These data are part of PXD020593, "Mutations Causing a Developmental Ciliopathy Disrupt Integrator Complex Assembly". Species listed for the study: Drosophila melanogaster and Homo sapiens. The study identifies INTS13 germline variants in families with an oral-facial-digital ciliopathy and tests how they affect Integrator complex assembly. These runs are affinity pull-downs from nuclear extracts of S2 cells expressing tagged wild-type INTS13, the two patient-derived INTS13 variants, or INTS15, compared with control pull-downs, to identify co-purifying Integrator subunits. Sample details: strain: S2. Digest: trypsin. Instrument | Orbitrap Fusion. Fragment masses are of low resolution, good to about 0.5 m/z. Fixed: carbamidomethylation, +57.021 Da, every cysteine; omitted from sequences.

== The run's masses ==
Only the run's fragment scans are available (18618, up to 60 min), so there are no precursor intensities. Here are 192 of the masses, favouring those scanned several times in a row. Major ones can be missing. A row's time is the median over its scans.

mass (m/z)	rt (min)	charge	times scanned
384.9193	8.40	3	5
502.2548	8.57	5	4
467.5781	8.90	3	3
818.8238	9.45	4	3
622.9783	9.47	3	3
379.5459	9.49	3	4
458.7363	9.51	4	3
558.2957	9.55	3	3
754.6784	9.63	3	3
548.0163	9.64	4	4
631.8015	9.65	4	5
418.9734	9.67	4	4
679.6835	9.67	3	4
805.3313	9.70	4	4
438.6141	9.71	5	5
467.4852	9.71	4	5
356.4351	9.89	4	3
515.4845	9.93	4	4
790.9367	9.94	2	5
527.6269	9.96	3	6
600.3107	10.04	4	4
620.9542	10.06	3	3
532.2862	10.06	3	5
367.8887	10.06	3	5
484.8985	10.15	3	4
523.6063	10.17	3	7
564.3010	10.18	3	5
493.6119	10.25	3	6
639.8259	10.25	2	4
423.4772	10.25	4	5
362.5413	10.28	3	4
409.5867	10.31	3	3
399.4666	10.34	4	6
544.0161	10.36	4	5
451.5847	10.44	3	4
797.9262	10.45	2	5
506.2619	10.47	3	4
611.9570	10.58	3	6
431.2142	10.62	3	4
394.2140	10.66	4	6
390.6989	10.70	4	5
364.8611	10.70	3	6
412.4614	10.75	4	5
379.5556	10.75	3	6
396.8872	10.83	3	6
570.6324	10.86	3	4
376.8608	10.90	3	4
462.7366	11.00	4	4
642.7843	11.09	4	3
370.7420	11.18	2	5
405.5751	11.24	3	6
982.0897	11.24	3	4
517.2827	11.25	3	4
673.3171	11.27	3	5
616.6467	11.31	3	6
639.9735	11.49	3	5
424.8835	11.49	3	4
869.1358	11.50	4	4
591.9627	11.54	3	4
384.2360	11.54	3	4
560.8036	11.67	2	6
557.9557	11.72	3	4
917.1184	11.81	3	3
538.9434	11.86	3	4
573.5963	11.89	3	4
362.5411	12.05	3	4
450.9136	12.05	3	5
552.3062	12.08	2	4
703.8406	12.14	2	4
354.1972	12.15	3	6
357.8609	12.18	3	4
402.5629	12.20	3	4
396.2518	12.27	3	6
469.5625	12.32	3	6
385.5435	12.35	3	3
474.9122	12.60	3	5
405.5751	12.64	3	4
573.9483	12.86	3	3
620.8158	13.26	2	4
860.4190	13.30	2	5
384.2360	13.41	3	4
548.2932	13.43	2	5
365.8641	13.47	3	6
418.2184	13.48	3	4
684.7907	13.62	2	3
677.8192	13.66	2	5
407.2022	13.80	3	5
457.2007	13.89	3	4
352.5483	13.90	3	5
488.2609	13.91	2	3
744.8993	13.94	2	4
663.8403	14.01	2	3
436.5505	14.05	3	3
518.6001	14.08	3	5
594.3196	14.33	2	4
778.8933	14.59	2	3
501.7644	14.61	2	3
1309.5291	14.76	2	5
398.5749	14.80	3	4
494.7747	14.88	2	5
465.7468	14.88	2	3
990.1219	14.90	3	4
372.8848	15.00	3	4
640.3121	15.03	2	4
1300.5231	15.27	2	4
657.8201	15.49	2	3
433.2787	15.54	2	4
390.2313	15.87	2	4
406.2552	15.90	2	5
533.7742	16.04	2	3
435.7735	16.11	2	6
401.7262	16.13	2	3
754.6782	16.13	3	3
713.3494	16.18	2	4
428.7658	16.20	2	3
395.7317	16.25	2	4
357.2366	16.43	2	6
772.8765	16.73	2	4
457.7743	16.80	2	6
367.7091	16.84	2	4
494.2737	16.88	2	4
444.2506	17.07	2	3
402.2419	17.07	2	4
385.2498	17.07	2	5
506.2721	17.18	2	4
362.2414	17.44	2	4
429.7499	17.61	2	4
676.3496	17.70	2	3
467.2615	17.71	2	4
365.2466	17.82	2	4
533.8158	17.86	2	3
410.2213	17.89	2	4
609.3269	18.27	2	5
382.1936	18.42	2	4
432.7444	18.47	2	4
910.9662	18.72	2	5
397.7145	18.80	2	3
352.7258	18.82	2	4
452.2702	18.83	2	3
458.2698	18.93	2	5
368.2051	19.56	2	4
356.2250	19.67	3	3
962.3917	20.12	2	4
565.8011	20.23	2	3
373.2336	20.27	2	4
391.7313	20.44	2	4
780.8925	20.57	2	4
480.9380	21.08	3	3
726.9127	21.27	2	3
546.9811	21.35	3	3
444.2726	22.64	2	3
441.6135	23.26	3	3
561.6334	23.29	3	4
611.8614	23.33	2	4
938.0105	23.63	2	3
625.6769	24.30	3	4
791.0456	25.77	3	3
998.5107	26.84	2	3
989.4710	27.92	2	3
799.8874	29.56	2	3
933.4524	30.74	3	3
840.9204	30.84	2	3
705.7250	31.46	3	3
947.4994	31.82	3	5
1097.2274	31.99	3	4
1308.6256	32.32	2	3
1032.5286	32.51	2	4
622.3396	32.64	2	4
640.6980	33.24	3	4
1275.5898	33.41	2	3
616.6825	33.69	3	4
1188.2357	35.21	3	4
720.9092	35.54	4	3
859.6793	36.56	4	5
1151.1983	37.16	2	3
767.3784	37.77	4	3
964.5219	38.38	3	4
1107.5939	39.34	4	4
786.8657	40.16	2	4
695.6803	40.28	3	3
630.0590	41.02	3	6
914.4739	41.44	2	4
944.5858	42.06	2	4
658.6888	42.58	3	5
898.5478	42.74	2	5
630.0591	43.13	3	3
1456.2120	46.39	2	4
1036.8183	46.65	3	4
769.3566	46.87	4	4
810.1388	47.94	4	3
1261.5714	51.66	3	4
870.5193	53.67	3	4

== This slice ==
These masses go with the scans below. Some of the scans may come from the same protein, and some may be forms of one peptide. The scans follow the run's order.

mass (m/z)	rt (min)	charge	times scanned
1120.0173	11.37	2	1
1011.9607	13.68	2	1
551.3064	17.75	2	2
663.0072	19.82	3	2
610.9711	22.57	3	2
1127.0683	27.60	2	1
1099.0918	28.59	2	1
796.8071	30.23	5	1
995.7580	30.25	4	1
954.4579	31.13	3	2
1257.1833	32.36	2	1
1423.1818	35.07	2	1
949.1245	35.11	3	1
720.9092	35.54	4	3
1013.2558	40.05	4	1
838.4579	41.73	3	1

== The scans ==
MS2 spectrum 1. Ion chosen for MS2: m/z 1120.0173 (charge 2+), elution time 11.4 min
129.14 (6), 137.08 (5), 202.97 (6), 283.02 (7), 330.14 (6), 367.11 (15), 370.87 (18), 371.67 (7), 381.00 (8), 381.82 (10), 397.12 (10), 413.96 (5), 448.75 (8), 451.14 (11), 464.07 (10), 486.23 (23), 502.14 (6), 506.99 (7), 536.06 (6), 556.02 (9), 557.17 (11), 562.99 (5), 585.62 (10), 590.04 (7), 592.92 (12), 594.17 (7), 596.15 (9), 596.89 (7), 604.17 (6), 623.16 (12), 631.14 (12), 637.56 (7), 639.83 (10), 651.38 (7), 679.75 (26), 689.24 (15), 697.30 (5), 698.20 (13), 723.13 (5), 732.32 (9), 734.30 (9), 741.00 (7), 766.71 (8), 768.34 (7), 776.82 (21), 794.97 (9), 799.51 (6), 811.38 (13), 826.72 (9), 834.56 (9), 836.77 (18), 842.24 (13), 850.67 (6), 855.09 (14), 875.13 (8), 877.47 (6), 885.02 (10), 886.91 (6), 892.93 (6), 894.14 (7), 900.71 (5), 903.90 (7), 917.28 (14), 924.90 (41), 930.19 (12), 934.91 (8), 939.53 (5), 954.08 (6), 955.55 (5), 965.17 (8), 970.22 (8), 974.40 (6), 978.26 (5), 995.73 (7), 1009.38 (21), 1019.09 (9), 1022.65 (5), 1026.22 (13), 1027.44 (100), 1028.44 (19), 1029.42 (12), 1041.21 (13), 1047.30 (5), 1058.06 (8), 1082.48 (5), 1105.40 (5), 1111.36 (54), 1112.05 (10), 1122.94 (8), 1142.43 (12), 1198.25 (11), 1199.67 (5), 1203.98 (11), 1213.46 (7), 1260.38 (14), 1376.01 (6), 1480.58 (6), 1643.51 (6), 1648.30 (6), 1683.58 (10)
Fragment assignments:
m/z 1027.44: y24²⁺
m/z 1041.21: b13
m/z 1026.22: y11
m/z 842.24: b10
m/z 1198.25: y13
m/z 1683.58: y20
m/z 596.15: y5 or b7-NH3
m/z 556.02: b6
m/z 381.00: y3
m/z 970.22: b12
m/z 283.02: b3
m/z 1213.46: b15
m/z 1480.58: y17-H2O
m/z 1643.51: b21
m/z 723.13: b9-H2O
Interpretation: GKPSADGGATGAAGN(deam)ATGSGGSQFSK
Confidence: 65%
Protein: Protein asunder (Asun, Q9VEX5), if the peptide is right

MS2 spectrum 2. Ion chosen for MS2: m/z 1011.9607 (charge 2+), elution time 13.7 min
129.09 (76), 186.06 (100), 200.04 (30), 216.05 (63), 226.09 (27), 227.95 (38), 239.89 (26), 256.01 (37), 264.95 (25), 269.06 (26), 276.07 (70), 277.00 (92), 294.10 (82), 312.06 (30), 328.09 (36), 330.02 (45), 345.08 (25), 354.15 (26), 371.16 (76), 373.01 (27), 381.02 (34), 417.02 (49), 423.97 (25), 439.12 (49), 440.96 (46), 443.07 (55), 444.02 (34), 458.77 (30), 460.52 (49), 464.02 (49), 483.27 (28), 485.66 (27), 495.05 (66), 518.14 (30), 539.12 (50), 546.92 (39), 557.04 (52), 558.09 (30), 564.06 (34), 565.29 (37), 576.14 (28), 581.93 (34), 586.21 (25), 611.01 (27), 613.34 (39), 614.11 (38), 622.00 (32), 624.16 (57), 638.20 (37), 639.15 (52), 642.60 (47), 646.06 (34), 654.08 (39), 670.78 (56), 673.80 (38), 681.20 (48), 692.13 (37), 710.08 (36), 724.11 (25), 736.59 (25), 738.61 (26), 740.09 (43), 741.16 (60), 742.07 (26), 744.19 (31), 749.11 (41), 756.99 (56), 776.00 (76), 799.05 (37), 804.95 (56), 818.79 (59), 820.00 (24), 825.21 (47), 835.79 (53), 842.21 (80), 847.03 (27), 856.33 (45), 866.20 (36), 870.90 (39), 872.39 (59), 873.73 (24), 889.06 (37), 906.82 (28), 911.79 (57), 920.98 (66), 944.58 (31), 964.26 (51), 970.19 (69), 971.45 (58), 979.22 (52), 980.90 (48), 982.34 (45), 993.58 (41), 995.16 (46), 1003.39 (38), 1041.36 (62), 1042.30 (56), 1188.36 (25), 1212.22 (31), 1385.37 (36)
Fragment assignments:
m/z 186.06: b2
m/z 294.10: y2
m/z 842.21: b10
m/z 970.19: b12
m/z 495.05: y5
m/z 1041.36: b13
m/z 741.16: b9
m/z 639.15: y7
m/z 539.12: b6-NH3
m/z 440.96: b5
m/z 982.34: y11
m/z 740.09: y8
m/z 613.34: b7
m/z 381.02: y3
m/z 581.93: y6
m/z 485.66: b12²⁺
m/z 742.07: b9 iso1
m/z 423.97: b5-NH3
m/z 724.11: b9-NH3
m/z 264.95: b3-H2O
Interpretation: GKPSADGGATGAAGNATGSGGSQF
Confidence: 99%
Protein: Protein asunder (Asun, Q9VEX5)

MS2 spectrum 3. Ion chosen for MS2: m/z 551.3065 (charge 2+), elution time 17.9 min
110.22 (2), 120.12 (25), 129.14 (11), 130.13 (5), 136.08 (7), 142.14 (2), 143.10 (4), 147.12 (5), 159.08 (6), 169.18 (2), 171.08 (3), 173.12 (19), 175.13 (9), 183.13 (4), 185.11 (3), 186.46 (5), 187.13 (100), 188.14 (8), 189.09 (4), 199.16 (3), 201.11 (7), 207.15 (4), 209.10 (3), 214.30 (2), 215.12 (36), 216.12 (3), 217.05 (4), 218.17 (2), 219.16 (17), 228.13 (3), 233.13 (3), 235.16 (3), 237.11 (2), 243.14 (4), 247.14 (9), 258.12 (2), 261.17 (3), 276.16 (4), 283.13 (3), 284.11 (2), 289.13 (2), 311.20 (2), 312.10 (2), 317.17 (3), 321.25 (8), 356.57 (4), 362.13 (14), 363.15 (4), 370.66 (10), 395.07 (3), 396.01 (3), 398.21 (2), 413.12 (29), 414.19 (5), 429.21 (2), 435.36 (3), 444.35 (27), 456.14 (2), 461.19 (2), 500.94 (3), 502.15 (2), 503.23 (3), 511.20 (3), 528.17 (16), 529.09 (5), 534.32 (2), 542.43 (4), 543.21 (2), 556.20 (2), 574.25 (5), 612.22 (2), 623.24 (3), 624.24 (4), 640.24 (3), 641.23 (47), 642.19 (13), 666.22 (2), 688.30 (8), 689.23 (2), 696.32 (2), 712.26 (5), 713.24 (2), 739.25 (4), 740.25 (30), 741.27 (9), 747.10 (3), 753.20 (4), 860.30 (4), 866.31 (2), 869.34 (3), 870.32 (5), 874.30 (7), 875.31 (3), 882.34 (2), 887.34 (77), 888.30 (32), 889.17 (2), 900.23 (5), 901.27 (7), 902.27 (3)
Fragment assignments:
m/z 187.13: a2
m/z 887.34: y7
m/z 641.23: y5
m/z 215.12: b2
m/z 888.30: y7 iso1
m/z 740.25: y6
m/z 413.12: y3
m/z 444.35: y7²⁺
m/z 120.12: imm(F)
m/z 528.17: y4
m/z 362.13: b3
m/z 642.19: y5 iso1
m/z 370.66: y6²⁺
m/z 741.27: y6 iso1
m/z 175.13: y1
m/z 870.32: y7-NH3
m/z 574.25: b5
m/z 529.09: y4 iso1
m/z 414.19: y3 iso1
m/z 276.16: y2
m/z 363.15: b3 iso1
m/z 624.24: y5-NH3
m/z 869.34: y7-H2O
m/z 623.24: y5-H2O
m/z 461.19: b4
Interpretation: TIFVLDHTR
Confidence: 99%
Protein: Protein asunder (Asun, Q9VEX5)

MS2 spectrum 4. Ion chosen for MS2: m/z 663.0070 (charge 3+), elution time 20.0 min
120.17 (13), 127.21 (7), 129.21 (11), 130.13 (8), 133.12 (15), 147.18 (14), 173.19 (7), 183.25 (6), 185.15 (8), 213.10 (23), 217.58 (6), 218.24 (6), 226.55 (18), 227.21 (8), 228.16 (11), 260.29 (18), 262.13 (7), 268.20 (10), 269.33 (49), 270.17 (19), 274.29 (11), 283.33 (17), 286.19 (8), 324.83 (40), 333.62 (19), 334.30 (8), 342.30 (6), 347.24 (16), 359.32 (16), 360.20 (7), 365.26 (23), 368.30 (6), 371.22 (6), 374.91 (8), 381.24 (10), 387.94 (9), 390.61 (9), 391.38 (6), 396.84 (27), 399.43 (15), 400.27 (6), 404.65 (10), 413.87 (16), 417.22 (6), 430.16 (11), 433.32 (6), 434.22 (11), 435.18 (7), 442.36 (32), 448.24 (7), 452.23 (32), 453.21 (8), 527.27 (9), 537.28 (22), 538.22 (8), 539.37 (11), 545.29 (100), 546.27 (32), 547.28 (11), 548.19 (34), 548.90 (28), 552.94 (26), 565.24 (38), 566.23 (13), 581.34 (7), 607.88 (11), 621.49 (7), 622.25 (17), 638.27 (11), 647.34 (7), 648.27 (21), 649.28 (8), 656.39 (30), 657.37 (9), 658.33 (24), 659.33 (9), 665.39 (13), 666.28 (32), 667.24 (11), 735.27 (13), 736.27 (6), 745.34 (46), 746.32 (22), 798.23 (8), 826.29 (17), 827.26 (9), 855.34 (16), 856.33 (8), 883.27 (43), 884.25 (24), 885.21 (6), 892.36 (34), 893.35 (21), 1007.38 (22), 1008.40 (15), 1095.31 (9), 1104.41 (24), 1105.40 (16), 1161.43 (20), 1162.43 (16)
Fragment assignments:
m/z 545.29: y5
m/z 745.34: y7
m/z 883.27: b8
m/z 565.24: b5
m/z 892.36: y8
m/z 548.19: b10²⁺
m/z 666.28: b6
m/z 452.23: b4
m/z 546.27: y5 iso1
m/z 442.36: b8²⁺
m/z 656.39: b12-H2O²⁺
m/z 552.94: y10²⁺
m/z 884.25: b8 iso1
m/z 1104.41: y10
m/z 658.33: y6
m/z 365.26: b3
m/z 746.32: y7 iso1
m/z 1007.38: y9
m/z 648.27: b6-H2O
m/z 893.35: y8 iso1
m/z 1161.43: y11
m/z 333.62: b6²⁺
m/z 226.55: b4²⁺
m/z 260.29: y2
m/z 283.33: b5²⁺
m/z 826.29: b7
m/z 1105.40: y10 iso1
m/z 855.34: b16-H2O²⁺ or a8
m/z 413.87: b7²⁺
m/z 347.24: y3
m/z 1162.43: y11 iso1
m/z 1008.40: y9 iso1
m/z 147.18: y1
m/z 665.39: b12²⁺
m/z 566.23: b5 iso1
m/z 120.17: imm(F)
m/z 430.16: y4-H2O
m/z 667.24: b6 iso1
m/z 434.22: b4-H2O
m/z 228.16: b2
m/z 1095.31: b10
m/z 659.33: y6 iso1
m/z 827.26: b7 iso1
m/z 527.27: y5-H2O
m/z 453.21: b4 iso1
m/z 448.24: y4
m/z 183.25: b3²⁺
Interpretation: RAHSITCGPDFSLPTSIK
Confidence: 99%
Protein: Protein asunder (Asun, Q9VEX5)

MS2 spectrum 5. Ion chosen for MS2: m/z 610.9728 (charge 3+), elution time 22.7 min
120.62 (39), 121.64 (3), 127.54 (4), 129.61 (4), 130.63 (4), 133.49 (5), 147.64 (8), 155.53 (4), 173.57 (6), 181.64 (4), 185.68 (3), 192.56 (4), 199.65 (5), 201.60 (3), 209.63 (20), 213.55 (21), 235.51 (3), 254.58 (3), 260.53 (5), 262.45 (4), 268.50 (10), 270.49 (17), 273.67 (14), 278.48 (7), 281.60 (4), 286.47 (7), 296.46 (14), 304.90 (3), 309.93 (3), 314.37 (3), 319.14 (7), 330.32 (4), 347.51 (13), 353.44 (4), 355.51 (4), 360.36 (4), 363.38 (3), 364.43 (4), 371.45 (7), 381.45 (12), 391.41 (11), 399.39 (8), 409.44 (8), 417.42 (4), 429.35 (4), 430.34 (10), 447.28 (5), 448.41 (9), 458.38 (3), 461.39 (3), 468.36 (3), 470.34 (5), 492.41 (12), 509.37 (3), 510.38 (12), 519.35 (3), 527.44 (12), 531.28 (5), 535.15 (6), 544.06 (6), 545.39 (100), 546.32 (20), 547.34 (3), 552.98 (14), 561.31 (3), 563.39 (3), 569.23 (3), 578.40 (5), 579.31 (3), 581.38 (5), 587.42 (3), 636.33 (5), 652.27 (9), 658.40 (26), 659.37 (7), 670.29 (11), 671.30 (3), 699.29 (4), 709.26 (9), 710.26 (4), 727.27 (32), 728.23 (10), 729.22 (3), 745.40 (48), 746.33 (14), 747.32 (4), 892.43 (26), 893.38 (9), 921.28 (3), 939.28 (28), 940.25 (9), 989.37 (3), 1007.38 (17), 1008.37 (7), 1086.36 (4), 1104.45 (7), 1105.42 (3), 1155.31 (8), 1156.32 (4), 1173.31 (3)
Compared with scan 4, the neutral mass is about 156.10 Da lighter. The peaks in common include that scan's y4, y5, y6, y7, y8, y9, y10 and y10²⁺. Shifted by that mass: that scan's b5 to 409.44 (b4 here), b6 to 510.38 (b5 here), b7 to 670.29 (b6 here), b8 to 727.27 (b7 here), b10 to 939.28 (b9 here).
Fragment assignments:
m/z 545.39: y5
m/z 745.40: y7
m/z 727.27: b7
m/z 939.28: b9
m/z 892.43: y8
m/z 658.40: y6
m/z 546.32: y5 iso1
m/z 1007.38: y9
m/z 746.33: y7 iso1
m/z 552.98: y10²⁺
m/z 510.38: b5
m/z 527.44: y5-H2O
m/z 670.29: b6
m/z 430.34: y4-H2O
m/z 728.23: b7 iso1
m/z 448.41: y4
m/z 940.25: b9 iso1
m/z 893.38: y8 iso1
m/z 709.26: b7-H2O
m/z 652.27: b6-H2O or y12-H2O²⁺
m/z 409.44: b4
m/z 1008.37: y9 iso1
m/z 1104.45: y10
m/z 659.37: y6 iso1
m/z 470.34: b9²⁺
m/z 1086.36: b10
m/z 710.26: b7-H2O iso1
m/z 1105.42: y10 iso1
m/z 671.30: b6 iso1
Interpretation: AHSITCGPDFSLPTSIK
Confidence: 99%
Protein: Protein asunder (Asun, Q9VEX5)

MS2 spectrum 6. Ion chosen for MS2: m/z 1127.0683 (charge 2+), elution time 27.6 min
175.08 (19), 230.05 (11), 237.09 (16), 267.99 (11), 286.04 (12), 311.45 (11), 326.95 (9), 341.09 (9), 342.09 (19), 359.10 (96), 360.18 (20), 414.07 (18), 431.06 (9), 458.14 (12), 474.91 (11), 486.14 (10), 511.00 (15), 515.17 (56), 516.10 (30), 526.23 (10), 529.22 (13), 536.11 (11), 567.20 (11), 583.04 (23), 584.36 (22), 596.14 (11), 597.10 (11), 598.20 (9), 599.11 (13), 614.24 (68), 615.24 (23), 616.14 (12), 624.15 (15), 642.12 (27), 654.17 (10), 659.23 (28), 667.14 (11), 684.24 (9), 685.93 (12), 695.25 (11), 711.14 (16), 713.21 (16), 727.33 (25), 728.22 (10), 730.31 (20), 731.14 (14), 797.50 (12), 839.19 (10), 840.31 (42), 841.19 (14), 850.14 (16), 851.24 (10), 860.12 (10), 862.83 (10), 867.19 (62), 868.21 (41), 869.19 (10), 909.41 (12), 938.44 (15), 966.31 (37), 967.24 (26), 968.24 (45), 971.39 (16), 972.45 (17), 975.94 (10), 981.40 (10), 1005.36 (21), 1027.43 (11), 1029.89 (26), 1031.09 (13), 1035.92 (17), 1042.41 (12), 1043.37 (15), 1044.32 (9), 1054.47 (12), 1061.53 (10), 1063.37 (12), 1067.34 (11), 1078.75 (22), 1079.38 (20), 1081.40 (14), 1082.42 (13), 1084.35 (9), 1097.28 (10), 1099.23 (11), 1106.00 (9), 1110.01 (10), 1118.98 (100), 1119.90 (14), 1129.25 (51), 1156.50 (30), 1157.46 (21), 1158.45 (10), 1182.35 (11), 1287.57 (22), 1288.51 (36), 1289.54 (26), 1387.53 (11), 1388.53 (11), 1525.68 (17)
Fragment assignments:
m/z 1118.98: precursor-NH3²⁺
m/z 359.10: y3
m/z 614.24: y6
m/z 867.19: b8
m/z 515.17: y5
m/z 840.31: y8
m/z 868.21: b8 iso1
m/z 966.31: b9
m/z 1156.50: y11
m/z 659.23: b6
m/z 642.12: b6-NH3
m/z 967.24: b9 iso1
m/z 727.33: y7
m/z 615.24: y6 iso1
m/z 1287.57: y12
m/z 1157.46: y11 iso1
m/z 730.31: b7
m/z 360.18: y3 iso1
m/z 1079.38: b10-H2O
m/z 175.08: y1
m/z 342.09: y3-NH3
m/z 414.07: b4
m/z 971.39: y9
m/z 850.14: b8-NH3
m/z 713.21: b7-NH3
m/z 841.19: y8 iso1
m/z 458.14: y4
m/z 286.04: b3
m/z 1042.41: y10
m/z 267.99: b3-H2O
m/z 851.24: b8-NH3 iso1
m/z 728.22: y7 iso1
m/z 839.19: a8
m/z 1097.28: b10
m/z 341.09: y3-H2O
Interpretation: PSTQNMAHVMNAMLIVGVPSR
Confidence: 99%
Protein: Protein asunder (Asun, Q9VEX5)

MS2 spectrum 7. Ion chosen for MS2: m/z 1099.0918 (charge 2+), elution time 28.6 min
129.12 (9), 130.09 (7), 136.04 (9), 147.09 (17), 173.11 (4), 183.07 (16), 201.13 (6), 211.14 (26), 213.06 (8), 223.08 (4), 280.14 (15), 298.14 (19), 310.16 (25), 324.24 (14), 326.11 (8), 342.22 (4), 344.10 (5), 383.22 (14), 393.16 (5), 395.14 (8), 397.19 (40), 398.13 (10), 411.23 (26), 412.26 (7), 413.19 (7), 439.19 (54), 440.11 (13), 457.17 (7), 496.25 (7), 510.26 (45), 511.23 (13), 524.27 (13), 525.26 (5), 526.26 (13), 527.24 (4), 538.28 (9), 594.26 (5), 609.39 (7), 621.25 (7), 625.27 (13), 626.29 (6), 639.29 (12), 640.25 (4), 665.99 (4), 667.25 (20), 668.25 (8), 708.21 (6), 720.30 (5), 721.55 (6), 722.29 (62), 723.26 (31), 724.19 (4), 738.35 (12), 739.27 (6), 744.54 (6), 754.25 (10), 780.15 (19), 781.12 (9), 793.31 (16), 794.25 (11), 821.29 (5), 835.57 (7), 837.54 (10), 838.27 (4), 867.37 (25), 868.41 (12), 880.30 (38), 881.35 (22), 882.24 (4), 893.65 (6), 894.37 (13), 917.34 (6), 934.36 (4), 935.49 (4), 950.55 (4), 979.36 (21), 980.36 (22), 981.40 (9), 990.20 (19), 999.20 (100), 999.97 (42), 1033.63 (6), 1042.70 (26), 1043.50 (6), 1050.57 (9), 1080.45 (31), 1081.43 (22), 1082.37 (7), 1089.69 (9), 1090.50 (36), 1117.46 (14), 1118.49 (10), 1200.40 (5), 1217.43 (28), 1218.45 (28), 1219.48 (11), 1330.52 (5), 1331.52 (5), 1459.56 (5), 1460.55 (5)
Fragment assignments:
m/z 999.20: y18²⁺
m/z 722.29: y6
m/z 510.26: y4
m/z 397.19: y3
m/z 880.30: y8
m/z 723.26: y6 iso1
m/z 1080.45: y10
m/z 1217.43: y11
m/z 1042.70: y19²⁺
m/z 411.23: b4
m/z 310.16: y2
m/z 867.37: b8
m/z 1081.43: y10 iso1
m/z 980.36: b9
m/z 881.35: y8 iso1
m/z 979.36: y9
m/z 298.14: b3
m/z 780.15: y14²⁺
m/z 147.09: y1
m/z 793.31: y7
m/z 183.07: b2-H2O
m/z 280.14: b3-H2O
m/z 383.22: a4
m/z 1117.46: b10
m/z 524.27: b5
m/z 511.23: y4 iso1
m/z 625.27: y5
m/z 738.35: b7
m/z 639.29: b6
m/z 868.41: b8 iso1
m/z 794.25: y7 iso1
m/z 1118.49: b10 iso1
m/z 837.54: y15²⁺
m/z 398.13: y3 iso1
m/z 129.12: y1-H2O
m/z 136.04: imm(Y)
m/z 981.40: b9 iso1
m/z 496.25: a5
m/z 621.25: b6-H2O
m/z 609.39: y11²⁺
m/z 412.26: b4 iso1
m/z 201.13: b2
m/z 626.29: y5 iso1
m/z 739.27: b7 iso1
m/z 720.30: b7-H2O
m/z 1459.56: y13
m/z 1460.55: y13 iso1
m/z 1330.52: y12
m/z 1331.52: y12 iso1
m/z 525.26: b5 iso1
m/z 393.16: b4-H2O
m/z 665.99: y12²⁺
m/z 640.25: b6 iso1
m/z 173.11: a2
m/z 950.55: y17²⁺
Interpretation: ISPLLDVEIHTVSAPDISYK
Confidence: 99%
Protein: Protein asunder (Asun, Q9VEX5)

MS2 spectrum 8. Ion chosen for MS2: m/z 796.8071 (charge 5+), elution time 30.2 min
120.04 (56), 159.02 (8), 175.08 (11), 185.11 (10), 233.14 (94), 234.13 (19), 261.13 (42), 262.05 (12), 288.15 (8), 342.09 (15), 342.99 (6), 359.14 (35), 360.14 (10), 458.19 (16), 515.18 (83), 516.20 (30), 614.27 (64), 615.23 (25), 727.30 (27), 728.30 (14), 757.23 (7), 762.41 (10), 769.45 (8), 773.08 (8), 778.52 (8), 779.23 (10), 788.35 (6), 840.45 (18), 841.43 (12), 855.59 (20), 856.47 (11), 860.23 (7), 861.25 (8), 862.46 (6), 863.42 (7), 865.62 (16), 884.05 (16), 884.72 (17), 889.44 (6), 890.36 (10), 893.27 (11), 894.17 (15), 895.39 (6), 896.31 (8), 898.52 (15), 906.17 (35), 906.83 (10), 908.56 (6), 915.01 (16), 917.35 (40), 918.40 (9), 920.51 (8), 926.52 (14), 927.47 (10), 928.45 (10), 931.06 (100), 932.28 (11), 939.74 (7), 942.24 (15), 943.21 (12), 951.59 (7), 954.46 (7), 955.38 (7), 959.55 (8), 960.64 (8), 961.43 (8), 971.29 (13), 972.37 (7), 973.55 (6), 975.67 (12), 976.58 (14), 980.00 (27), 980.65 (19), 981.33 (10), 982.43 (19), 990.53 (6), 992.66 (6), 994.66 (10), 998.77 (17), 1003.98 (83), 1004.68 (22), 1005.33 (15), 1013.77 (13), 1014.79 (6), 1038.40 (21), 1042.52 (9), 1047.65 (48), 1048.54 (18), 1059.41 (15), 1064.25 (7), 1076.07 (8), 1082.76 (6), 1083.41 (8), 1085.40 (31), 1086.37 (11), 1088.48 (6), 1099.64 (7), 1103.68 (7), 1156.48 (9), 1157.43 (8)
Relative to scan 6, this peptide measures about 1726.88 Da heavier. Shared peaks include that scan's y3, y4, y5, y6, y7, y8, y10 and y11.
Fragment assignments:
m/z 233.14: a2
m/z 1003.98: b27³⁺
m/z 515.18: y5
m/z 614.27: y6
m/z 120.04: imm(F)
m/z 1047.65: b28³⁺
m/z 261.13: b2
m/z 359.14: y3
m/z 1085.40: b29³⁺
m/z 516.20: y5 iso1
m/z 727.30: y7
m/z 615.23: y6 iso1
m/z 840.45: y8
m/z 458.19: y4
m/z 342.09: b3-H2O or y3-NH3
m/z 728.30: y7 iso1
m/z 1013.77: y27³⁺
m/z 841.43: y8 iso1
m/z 262.05: y2
m/z 175.08: y1
m/z 928.45: y17²⁺
m/z 762.41: y14²⁺
m/z 1042.52: y10
m/z 1156.48: y11
m/z 159.02: imm(W)
m/z 778.52: b14²⁺
m/z 954.46: y9-NH3
m/z 992.66: y18²⁺
Interpretation: FIVSDTAAHIVNTWRPSTQNM(ox)AHVMNAMLIVGVPSR
Confidence: 65%
Alternatives: FIVSDTAAHIVNTWRPSTQNMAHVM(ox)NAMLIVGVPSR [30%]
The site of the modification is ambiguous.
Protein: Protein asunder (Asun, Q9VEX5)

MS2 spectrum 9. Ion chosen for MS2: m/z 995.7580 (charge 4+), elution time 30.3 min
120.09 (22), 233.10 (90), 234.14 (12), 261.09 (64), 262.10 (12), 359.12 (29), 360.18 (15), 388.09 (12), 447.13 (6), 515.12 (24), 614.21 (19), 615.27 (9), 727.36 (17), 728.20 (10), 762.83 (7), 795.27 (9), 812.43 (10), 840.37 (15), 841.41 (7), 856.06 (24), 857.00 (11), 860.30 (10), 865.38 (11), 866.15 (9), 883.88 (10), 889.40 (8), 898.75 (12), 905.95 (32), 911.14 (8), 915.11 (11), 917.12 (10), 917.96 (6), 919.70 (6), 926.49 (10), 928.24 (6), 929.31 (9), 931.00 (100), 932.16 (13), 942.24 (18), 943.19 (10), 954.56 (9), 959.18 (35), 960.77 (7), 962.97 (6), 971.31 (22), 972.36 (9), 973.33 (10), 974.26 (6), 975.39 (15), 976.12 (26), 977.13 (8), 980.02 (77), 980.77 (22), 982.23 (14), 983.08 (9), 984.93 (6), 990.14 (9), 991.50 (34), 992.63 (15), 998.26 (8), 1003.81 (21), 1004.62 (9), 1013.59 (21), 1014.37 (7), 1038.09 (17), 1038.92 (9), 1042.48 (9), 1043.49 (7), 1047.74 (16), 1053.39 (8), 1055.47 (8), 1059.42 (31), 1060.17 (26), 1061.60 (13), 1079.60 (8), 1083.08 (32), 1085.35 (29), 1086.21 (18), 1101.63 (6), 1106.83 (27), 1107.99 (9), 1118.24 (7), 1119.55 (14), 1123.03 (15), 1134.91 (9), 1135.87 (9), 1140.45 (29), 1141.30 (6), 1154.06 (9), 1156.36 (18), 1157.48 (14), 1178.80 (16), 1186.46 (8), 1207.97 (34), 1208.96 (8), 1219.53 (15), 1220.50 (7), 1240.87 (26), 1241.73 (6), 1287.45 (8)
Compared with scan 6, this peptide measures about 1726.88 Da heavier. Shared peaks include that scan's y5, y6, y7, y8, y9, y10, y11 and y12.
Fragment assignments:
m/z 233.10: a2
m/z 980.02: b26³⁺
m/z 261.09: b2
m/z 1207.97: b33³⁺ or y33³⁺
m/z 991.50: precursor-H2O⁴⁺
m/z 1083.08: y29³⁺
m/z 1059.42: y28³⁺
m/z 359.12: y3
m/z 515.12: y5
m/z 971.31: y9
m/z 1013.59: y27³⁺
m/z 614.21: y6
m/z 942.24: b9 or b25³⁺
m/z 1156.36: y11
m/z 727.36: y7
m/z 840.37: y8
m/z 1157.48: y11 iso1
m/z 728.20: y7 iso1
m/z 615.27: y6 iso1
m/z 1134.91: y21²⁺
m/z 972.36: y9 iso1
m/z 1042.48: y10
m/z 1055.47: b10
m/z 1287.45: y12
m/z 841.41: y8 iso1
m/z 1043.49: y10 iso1
m/z 447.13: b4
m/z 928.24: y17²⁺
Interpretation: FIVSDTAAHIVNTWRPSTQNM(ox)AHVMNAMLIVGVPSR
Confidence: 75%
Alternatives: FIVSDTAAHIVNTWRPSTQNMAHVM(ox)NAMLIVGVPSR [25%]
The site of the modification is ambiguous.
Protein: Protein asunder (Asun, Q9VEX5)

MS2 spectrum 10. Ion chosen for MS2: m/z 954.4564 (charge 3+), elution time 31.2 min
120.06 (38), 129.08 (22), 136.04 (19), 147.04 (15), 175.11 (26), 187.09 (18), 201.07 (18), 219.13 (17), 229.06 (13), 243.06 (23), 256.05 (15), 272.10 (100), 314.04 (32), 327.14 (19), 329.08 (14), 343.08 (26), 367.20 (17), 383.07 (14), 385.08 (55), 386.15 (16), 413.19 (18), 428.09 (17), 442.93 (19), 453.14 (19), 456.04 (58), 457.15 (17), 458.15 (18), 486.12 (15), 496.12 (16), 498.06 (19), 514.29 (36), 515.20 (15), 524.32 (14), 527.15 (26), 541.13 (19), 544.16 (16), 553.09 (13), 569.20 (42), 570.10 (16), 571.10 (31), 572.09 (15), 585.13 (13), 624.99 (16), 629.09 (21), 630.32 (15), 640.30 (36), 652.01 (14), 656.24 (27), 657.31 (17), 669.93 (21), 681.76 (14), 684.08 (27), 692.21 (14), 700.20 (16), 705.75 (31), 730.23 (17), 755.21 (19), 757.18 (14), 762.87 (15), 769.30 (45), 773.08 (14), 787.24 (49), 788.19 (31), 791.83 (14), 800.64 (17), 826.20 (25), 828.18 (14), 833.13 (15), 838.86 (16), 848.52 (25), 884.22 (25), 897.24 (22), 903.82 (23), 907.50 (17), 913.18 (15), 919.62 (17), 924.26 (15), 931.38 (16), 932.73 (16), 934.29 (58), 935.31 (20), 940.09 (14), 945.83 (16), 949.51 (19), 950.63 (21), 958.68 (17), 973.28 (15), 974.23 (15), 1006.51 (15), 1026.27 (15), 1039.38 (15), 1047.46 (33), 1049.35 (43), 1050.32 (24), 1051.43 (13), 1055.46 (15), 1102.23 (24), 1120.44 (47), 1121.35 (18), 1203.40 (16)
Fragment assignments:
m/z 272.10: y2
m/z 934.29: y8
m/z 456.04: b5
m/z 385.08: b4 or y3
m/z 787.24: y7
m/z 1120.44: y10
m/z 769.30: b8
m/z 1049.35: y9
m/z 569.20: b6
m/z 120.06: imm(F)
m/z 514.29: y4
m/z 640.30: b7
m/z 1047.46: y19²⁺
m/z 705.75: y13²⁺
m/z 788.19: y7 iso1
m/z 175.11: y1
m/z 1050.32: y9 iso1
m/z 629.09: y5
m/z 935.31: y8 iso1
m/z 1121.35: y10 iso1
m/z 730.23: y6
m/z 457.15: b5 iso1
m/z 428.09: a5
m/z 570.10: b6 iso1
m/z 1203.40: y22²⁺
m/z 515.20: y4 iso1
m/z 256.05: b3
Interpretation: AAIEALAEPTDEQLAAM(ox)ADFGTDELPR
Confidence: 99%
Protein: Protein asunder (Asun, Q9VEX5)

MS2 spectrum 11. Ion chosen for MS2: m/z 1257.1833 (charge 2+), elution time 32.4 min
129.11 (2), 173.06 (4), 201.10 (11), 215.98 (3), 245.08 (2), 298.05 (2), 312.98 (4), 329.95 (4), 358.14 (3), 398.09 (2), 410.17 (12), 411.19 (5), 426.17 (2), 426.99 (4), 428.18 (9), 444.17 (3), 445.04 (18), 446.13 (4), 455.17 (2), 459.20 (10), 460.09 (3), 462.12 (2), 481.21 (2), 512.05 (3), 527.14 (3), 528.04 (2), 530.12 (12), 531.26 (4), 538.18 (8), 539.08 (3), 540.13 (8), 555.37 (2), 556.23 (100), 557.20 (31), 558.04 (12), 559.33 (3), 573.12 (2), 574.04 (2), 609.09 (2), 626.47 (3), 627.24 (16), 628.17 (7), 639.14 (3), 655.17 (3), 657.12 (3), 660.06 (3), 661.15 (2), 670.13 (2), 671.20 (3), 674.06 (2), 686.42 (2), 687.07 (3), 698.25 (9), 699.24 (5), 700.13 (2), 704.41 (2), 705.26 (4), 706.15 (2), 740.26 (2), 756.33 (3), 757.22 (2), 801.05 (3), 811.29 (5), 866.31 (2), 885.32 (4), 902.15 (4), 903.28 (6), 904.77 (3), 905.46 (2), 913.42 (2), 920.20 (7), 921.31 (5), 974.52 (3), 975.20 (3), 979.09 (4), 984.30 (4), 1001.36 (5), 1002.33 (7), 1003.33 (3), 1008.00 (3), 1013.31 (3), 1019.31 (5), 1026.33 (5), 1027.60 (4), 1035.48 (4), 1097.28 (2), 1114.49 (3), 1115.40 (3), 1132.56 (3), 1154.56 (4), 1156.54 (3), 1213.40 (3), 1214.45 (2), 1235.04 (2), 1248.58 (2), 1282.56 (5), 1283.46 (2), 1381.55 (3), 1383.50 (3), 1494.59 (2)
Fragment assignments:
m/z 556.23: y5
m/z 557.20: y5 iso1
m/z 445.04: b4
m/z 627.24: y6
m/z 530.12: a5
m/z 201.10: b2
m/z 459.20: y4
m/z 698.25: y7
m/z 538.18: y5-H2O
m/z 540.13: b5-H2O
m/z 628.17: y6 iso1
m/z 920.20: b8
m/z 1002.33: b9-NH3
m/z 903.28: b8-NH3
m/z 1001.36: b9-H2O
m/z 1019.31: b9
m/z 699.24: y7 iso1
m/z 811.29: y8
m/z 1282.56: y12
m/z 1154.56: y11
m/z 173.06: a2
m/z 426.99: b4-H2O
m/z 329.95: b3
m/z 705.26: b6
m/z 446.13: b4 iso1
m/z 1115.40: b10-NH3
m/z 460.09: y4 iso1
m/z 1381.55: y13
m/z 1132.56: b10
m/z 1003.33: b9-NH3 iso1
m/z 1114.49: b10-H2O
m/z 1283.46: y12 iso1
m/z 706.15: b6 iso1
Interpretation: SLEDIFNTVLVQQNTLAAPPSKK
Confidence: 99%
Protein: Protein asunder (Asun, Q9VEX5)

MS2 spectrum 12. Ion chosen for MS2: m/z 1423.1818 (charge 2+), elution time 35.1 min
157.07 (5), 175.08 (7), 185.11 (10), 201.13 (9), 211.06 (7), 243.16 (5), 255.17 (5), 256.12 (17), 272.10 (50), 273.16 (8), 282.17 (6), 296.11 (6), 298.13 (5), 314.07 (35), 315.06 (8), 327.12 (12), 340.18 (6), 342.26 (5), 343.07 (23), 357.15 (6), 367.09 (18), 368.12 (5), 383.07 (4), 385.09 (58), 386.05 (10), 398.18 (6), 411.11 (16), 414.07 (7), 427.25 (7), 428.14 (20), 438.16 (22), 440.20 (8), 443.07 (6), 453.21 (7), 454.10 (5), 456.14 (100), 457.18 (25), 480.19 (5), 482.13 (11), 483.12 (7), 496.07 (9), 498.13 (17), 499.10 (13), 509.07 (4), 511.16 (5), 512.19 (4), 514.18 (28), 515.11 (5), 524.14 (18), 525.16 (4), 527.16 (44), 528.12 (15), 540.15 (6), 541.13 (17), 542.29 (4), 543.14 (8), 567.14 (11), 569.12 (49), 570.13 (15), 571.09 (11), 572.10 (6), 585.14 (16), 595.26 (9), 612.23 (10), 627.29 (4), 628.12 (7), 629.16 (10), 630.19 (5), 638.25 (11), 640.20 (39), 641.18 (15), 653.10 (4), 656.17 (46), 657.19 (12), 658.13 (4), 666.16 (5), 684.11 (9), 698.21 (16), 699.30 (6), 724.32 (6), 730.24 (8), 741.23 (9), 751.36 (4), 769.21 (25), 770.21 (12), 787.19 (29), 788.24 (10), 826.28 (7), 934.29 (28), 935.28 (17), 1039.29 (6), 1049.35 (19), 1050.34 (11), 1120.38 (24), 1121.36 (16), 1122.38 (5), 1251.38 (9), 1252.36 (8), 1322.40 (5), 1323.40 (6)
Against scan 10, the neutral mass is about 16.00 Da lighter. Shared peaks include that scan's y2, y4, y5, y6, y7, y8, y9 and y10.
Fragment assignments:
m/z 456.14: b5
m/z 385.09: y3 or b4
m/z 272.10: y2
m/z 569.12: b6
m/z 640.20: b7
m/z 787.19: y7
m/z 934.29: y8
m/z 514.18: y4
m/z 457.18: b5 iso1
m/z 769.21: b8 or y7-H2O
m/z 1120.38: y10
m/z 438.16: b5-H2O
m/z 428.14: a5
m/z 1049.35: y9
m/z 367.09: b4-H2O or y3-H2O
m/z 256.12: b3
m/z 541.13: a6
m/z 935.28: y8 iso1
m/z 1121.36: y10 iso1
m/z 641.18: b7 iso1
m/z 570.13: b6 iso1
m/z 1050.34: y9 iso1
m/z 612.23: a7
m/z 788.24: y7 iso1
m/z 629.16: y5
m/z 741.23: a8
m/z 1251.38: y11
m/z 496.07: y4-H2O
m/z 730.24: y6
m/z 1252.36: y11 iso1
m/z 175.08: y1
m/z 357.15: a4
m/z 515.11: y4 iso1
m/z 630.19: y5 iso1
m/z 157.07: y1-H2O
m/z 751.36: b8-H2O
Interpretation: AAIEALAEPTDEQLAAMADFGTDELPR
Confidence: 99%
Protein: Protein asunder (Asun, Q9VEX5)

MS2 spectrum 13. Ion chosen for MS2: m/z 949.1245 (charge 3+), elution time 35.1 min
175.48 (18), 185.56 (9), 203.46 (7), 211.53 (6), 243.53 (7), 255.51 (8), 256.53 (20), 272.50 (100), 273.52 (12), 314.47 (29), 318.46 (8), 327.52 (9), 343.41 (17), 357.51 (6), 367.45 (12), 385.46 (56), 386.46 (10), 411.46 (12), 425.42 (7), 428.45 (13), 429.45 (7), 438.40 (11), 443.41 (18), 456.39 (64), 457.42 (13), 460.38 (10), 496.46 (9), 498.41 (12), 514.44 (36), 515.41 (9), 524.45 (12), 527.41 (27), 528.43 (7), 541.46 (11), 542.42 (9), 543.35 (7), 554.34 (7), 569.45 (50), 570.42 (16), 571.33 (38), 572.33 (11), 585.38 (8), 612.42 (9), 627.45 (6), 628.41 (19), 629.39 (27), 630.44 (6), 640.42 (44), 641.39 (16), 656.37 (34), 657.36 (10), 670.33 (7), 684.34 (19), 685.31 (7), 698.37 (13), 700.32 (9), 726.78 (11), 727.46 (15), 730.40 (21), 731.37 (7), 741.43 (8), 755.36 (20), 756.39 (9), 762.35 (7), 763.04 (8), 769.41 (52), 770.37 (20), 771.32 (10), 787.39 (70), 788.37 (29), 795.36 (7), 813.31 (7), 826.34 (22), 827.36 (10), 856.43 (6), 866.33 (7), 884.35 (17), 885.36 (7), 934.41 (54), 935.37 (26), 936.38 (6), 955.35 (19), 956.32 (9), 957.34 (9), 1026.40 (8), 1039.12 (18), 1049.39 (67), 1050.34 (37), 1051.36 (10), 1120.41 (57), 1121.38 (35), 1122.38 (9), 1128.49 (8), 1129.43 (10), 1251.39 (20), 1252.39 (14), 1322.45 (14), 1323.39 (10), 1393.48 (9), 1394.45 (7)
Same neutral mass as scan 12, in a different charge state and at about the same time. Shared peaks include that scan's y2, y4, y5, y6, y7, y8, y9 and y10.
Fragment assignments:
m/z 272.50: y2
m/z 787.39: y7
m/z 1049.39: y9
m/z 456.39: b5
m/z 1120.41: y10
m/z 385.46: y3
m/z 934.41: y8
m/z 769.41: b8
m/z 569.45: b6
m/z 640.42: b7
m/z 1050.34: y9 iso1
m/z 514.44: y4
m/z 1121.38: y10 iso1
m/z 788.37: y7 iso1
m/z 629.39: y5
m/z 935.37: y8 iso1
m/z 730.40: y6
m/z 770.37: b8 iso1
m/z 1039.12: y19²⁺
m/z 641.39: b7 iso1
m/z 570.42: b6 iso1
m/z 457.42: b5 iso1
m/z 726.78: b14²⁺
m/z 386.46: y3 iso1
m/z 515.41: y4 iso1
m/z 612.42: y5-NH3 or a7
m/z 741.43: a8
m/z 670.33: b13²⁺
m/z 731.37: y6 iso1
m/z 866.33: b9
m/z 762.35: b15²⁺
m/z 630.44: y5 iso1
Interpretation: AAIEALAEPTDEQLAAMADFGTDELPR
Confidence: 99%
Protein: Protein asunder (Asun, Q9VEX5)

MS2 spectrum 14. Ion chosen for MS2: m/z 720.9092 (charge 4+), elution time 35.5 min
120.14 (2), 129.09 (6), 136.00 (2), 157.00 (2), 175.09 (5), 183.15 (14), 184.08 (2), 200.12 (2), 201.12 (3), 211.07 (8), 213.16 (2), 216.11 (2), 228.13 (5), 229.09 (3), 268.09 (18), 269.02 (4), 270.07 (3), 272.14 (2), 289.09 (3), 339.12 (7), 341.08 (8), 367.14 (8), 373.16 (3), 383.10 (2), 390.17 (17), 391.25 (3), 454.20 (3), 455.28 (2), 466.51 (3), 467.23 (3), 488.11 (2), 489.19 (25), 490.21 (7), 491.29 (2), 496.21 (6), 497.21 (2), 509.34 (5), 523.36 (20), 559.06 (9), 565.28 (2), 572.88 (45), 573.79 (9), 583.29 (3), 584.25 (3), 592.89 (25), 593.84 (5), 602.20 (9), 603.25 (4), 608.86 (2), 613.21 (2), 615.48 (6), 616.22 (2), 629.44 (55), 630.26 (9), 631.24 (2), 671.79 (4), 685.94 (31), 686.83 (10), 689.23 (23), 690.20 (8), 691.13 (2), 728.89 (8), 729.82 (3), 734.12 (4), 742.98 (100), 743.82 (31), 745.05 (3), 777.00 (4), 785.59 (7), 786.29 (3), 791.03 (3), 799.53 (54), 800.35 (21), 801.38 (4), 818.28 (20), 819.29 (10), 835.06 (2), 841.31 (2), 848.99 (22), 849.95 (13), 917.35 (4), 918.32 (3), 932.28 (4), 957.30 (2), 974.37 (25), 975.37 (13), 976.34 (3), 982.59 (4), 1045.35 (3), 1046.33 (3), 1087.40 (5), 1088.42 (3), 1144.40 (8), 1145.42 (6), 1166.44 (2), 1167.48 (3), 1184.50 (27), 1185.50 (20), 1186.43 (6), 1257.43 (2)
Fragment assignments:
m/z 742.98: b13²⁺
m/z 629.44: b11²⁺
m/z 799.53: b14²⁺
m/z 572.88: b10²⁺
m/z 685.94: b12²⁺
m/z 1184.50: y11
m/z 489.19: y4
m/z 592.89: y11²⁺ or b16-H2O³⁺
m/z 974.37: y9
m/z 689.23: y6
m/z 848.99: b15²⁺
m/z 523.36: b9²⁺
m/z 818.28: y7
m/z 1185.50: y11 iso1
m/z 390.17: y3
m/z 975.37: y9 iso1
m/z 819.29: y7 iso1
m/z 602.20: y5
m/z 1144.40: b10
m/z 690.20: y6 iso1
m/z 490.21: y4 iso1
m/z 1145.42: b10 iso1
m/z 175.09: y1
m/z 917.35: y8
m/z 603.25: y5 iso1
m/z 932.28: b8
m/z 982.59: b18²⁺
m/z 289.09: y2
m/z 391.25: y3 iso1
m/z 1167.48: y11-NH3
m/z 1045.35: b9
m/z 157.00: y1-H2O
m/z 383.10: b4
Interpretation: GLVIDHCHLVILNIVPLGVESLVTNR
Confidence: 99%
Protein: Protein asunder (Asun, Q9VEX5)

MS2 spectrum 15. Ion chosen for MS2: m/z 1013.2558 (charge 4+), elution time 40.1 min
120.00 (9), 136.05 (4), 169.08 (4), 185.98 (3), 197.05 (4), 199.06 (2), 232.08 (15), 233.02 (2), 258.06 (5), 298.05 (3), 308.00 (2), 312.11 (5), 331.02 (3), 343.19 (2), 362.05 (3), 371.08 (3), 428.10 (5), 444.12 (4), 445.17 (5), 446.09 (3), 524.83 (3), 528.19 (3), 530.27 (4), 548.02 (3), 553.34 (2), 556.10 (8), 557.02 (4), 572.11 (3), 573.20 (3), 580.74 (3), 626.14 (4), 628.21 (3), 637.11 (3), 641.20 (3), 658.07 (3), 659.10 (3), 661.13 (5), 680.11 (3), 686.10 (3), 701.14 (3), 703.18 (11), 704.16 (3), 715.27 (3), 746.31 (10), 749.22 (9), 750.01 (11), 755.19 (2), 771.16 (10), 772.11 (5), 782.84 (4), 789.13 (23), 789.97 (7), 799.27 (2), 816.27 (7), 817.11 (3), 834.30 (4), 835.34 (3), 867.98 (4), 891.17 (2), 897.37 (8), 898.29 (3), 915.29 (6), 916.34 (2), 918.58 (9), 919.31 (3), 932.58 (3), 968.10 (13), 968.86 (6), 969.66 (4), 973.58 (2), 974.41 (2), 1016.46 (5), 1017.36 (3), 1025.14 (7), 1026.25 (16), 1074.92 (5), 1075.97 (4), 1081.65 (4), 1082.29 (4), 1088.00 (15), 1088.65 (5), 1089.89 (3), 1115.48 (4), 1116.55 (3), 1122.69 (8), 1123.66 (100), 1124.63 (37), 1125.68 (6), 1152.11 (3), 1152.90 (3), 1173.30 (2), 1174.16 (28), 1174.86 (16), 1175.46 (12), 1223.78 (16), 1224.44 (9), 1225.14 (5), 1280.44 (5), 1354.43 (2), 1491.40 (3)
Fragment assignments:
m/z 1123.66: y20²⁺
m/z 1174.16: y21²⁺
m/z 789.13: b8
m/z 1223.78: y22²⁺
m/z 1088.00: y29³⁺
m/z 232.08: y2
m/z 968.10: y17²⁺
m/z 771.16: b8-H2O
m/z 746.31: y13²⁺ or b14²⁺
m/z 120.00: imm(F)
m/z 918.58: y16²⁺
m/z 789.97: b8 iso1
m/z 661.13: b7
m/z 772.11: b8-H2O iso1
m/z 834.30: y7
m/z 362.05: b4
m/z 573.20: y5
m/z 835.34: y7 iso1
Interpretation: GCGSADLQPCLGQFLVTPVDVTSRPSSCLINFLLN(deam)GR
Confidence: 85%
Protein: Protein asunder (Asun, Q9VEX5)

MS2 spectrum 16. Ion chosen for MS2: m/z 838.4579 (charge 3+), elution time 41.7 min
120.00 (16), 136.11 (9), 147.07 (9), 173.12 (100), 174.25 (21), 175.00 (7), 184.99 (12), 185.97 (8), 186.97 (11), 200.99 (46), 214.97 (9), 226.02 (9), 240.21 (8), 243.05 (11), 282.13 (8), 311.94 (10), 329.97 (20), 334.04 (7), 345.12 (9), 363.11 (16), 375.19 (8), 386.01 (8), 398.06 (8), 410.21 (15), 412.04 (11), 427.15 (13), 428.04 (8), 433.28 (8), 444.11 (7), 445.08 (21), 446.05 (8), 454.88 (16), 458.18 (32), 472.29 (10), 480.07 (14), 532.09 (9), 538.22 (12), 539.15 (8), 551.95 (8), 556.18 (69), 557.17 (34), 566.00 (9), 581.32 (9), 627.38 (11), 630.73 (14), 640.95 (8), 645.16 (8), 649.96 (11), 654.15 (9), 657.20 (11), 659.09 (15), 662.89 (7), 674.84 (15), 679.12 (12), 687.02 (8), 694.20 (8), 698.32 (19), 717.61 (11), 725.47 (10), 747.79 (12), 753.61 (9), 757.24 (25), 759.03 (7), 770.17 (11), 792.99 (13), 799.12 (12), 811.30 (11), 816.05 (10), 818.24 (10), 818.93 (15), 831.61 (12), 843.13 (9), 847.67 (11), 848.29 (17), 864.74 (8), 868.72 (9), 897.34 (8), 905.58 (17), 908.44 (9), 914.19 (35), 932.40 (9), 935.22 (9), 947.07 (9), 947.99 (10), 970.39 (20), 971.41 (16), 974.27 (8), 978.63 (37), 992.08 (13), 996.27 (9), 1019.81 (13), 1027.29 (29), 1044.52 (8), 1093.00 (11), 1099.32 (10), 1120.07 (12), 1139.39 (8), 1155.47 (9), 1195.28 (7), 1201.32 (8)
The same neutral mass as scan 11, in a different charge state, but 9 min later. Shared peaks include scan 11's b2, b3, b4, y5, y6, y7 and y8.
Fragment assignments:
m/z 173.12: a2
m/z 556.18: y5
m/z 200.99: b2
m/z 978.63: y18²⁺
m/z 557.17: y5 iso1
m/z 445.08: b4
m/z 329.97: b3
m/z 698.32: y7
m/z 120.00: imm(F)
m/z 747.79: y14²⁺
m/z 538.22: y5-H2O
m/z 1120.07: b21²⁺
m/z 1093.00: y20²⁺
m/z 627.38: y6
m/z 811.30: y8
m/z 908.44: b16²⁺
m/z 345.12: y3-NH3
m/z 147.07: y1
m/z 446.05: b4 iso1
Interpretation: SLEDIFNTVLVQQNTLAAPPSKK
Confidence: 99%
Protein: Protein asunder (Asun, Q9VEX5)

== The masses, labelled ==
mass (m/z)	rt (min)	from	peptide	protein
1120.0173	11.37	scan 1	GKPSADGGATGAAGN(deam)ATGSGGSQFSK (uncertain)	Asun, if the peptide is right
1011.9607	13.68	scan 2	GKPSADGGATGAAGNATGSGGSQF	Asun
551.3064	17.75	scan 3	TIFVLDHTR	Asun
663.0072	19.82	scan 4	RAHSITCGPDFSLPTSIK	Asun
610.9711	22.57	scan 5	AHSITCGPDFSLPTSIK	Asun
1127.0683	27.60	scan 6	PSTQNMAHVMNAMLIVGVPSR	Asun
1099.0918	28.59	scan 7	ISPLLDVEIHTVSAPDISYK	Asun
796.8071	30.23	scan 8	FIVSDTAAHIVNTWRPSTQNM(ox)AHVMNAMLIVGVPSR (site uncertain)	Asun
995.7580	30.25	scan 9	FIVSDTAAHIVNTWRPSTQNM(ox)AHVMNAMLIVGVPSR (site uncertain)	Asun
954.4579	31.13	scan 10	AAIEALAEPTDEQLAAM(ox)ADFGTDELPR	Asun
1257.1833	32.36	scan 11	SLEDIFNTVLVQQNTLAAPPSKK	Asun
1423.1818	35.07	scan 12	AAIEALAEPTDEQLAAMADFGTDELPR	Asun
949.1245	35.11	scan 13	AAIEALAEPTDEQLAAMADFGTDELPR	Asun
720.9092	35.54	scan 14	GLVIDHCHLVILNIVPLGVESLVTNR	Asun
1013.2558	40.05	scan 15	GCGSADLQPCLGQFLVTPVDVTSRPSSCLINFLLN(deam)GR	Asun
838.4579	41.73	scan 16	SLEDIFNTVLVQQNTLAAPPSKK	Asun

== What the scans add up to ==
- Scans 2, 3, 4, 5, 6, 7, 8, 9, 10, 11, 12, 13, 14, 15 and 16: 11 peptides of Protein asunder (Asun, Q9VEX5). These scans cover residues 8-16, 33-56, 87-122, 138-164, 185-233, 238-257, 299-316 and 333-369 of its 689 residues. Scan 1 may belong here too.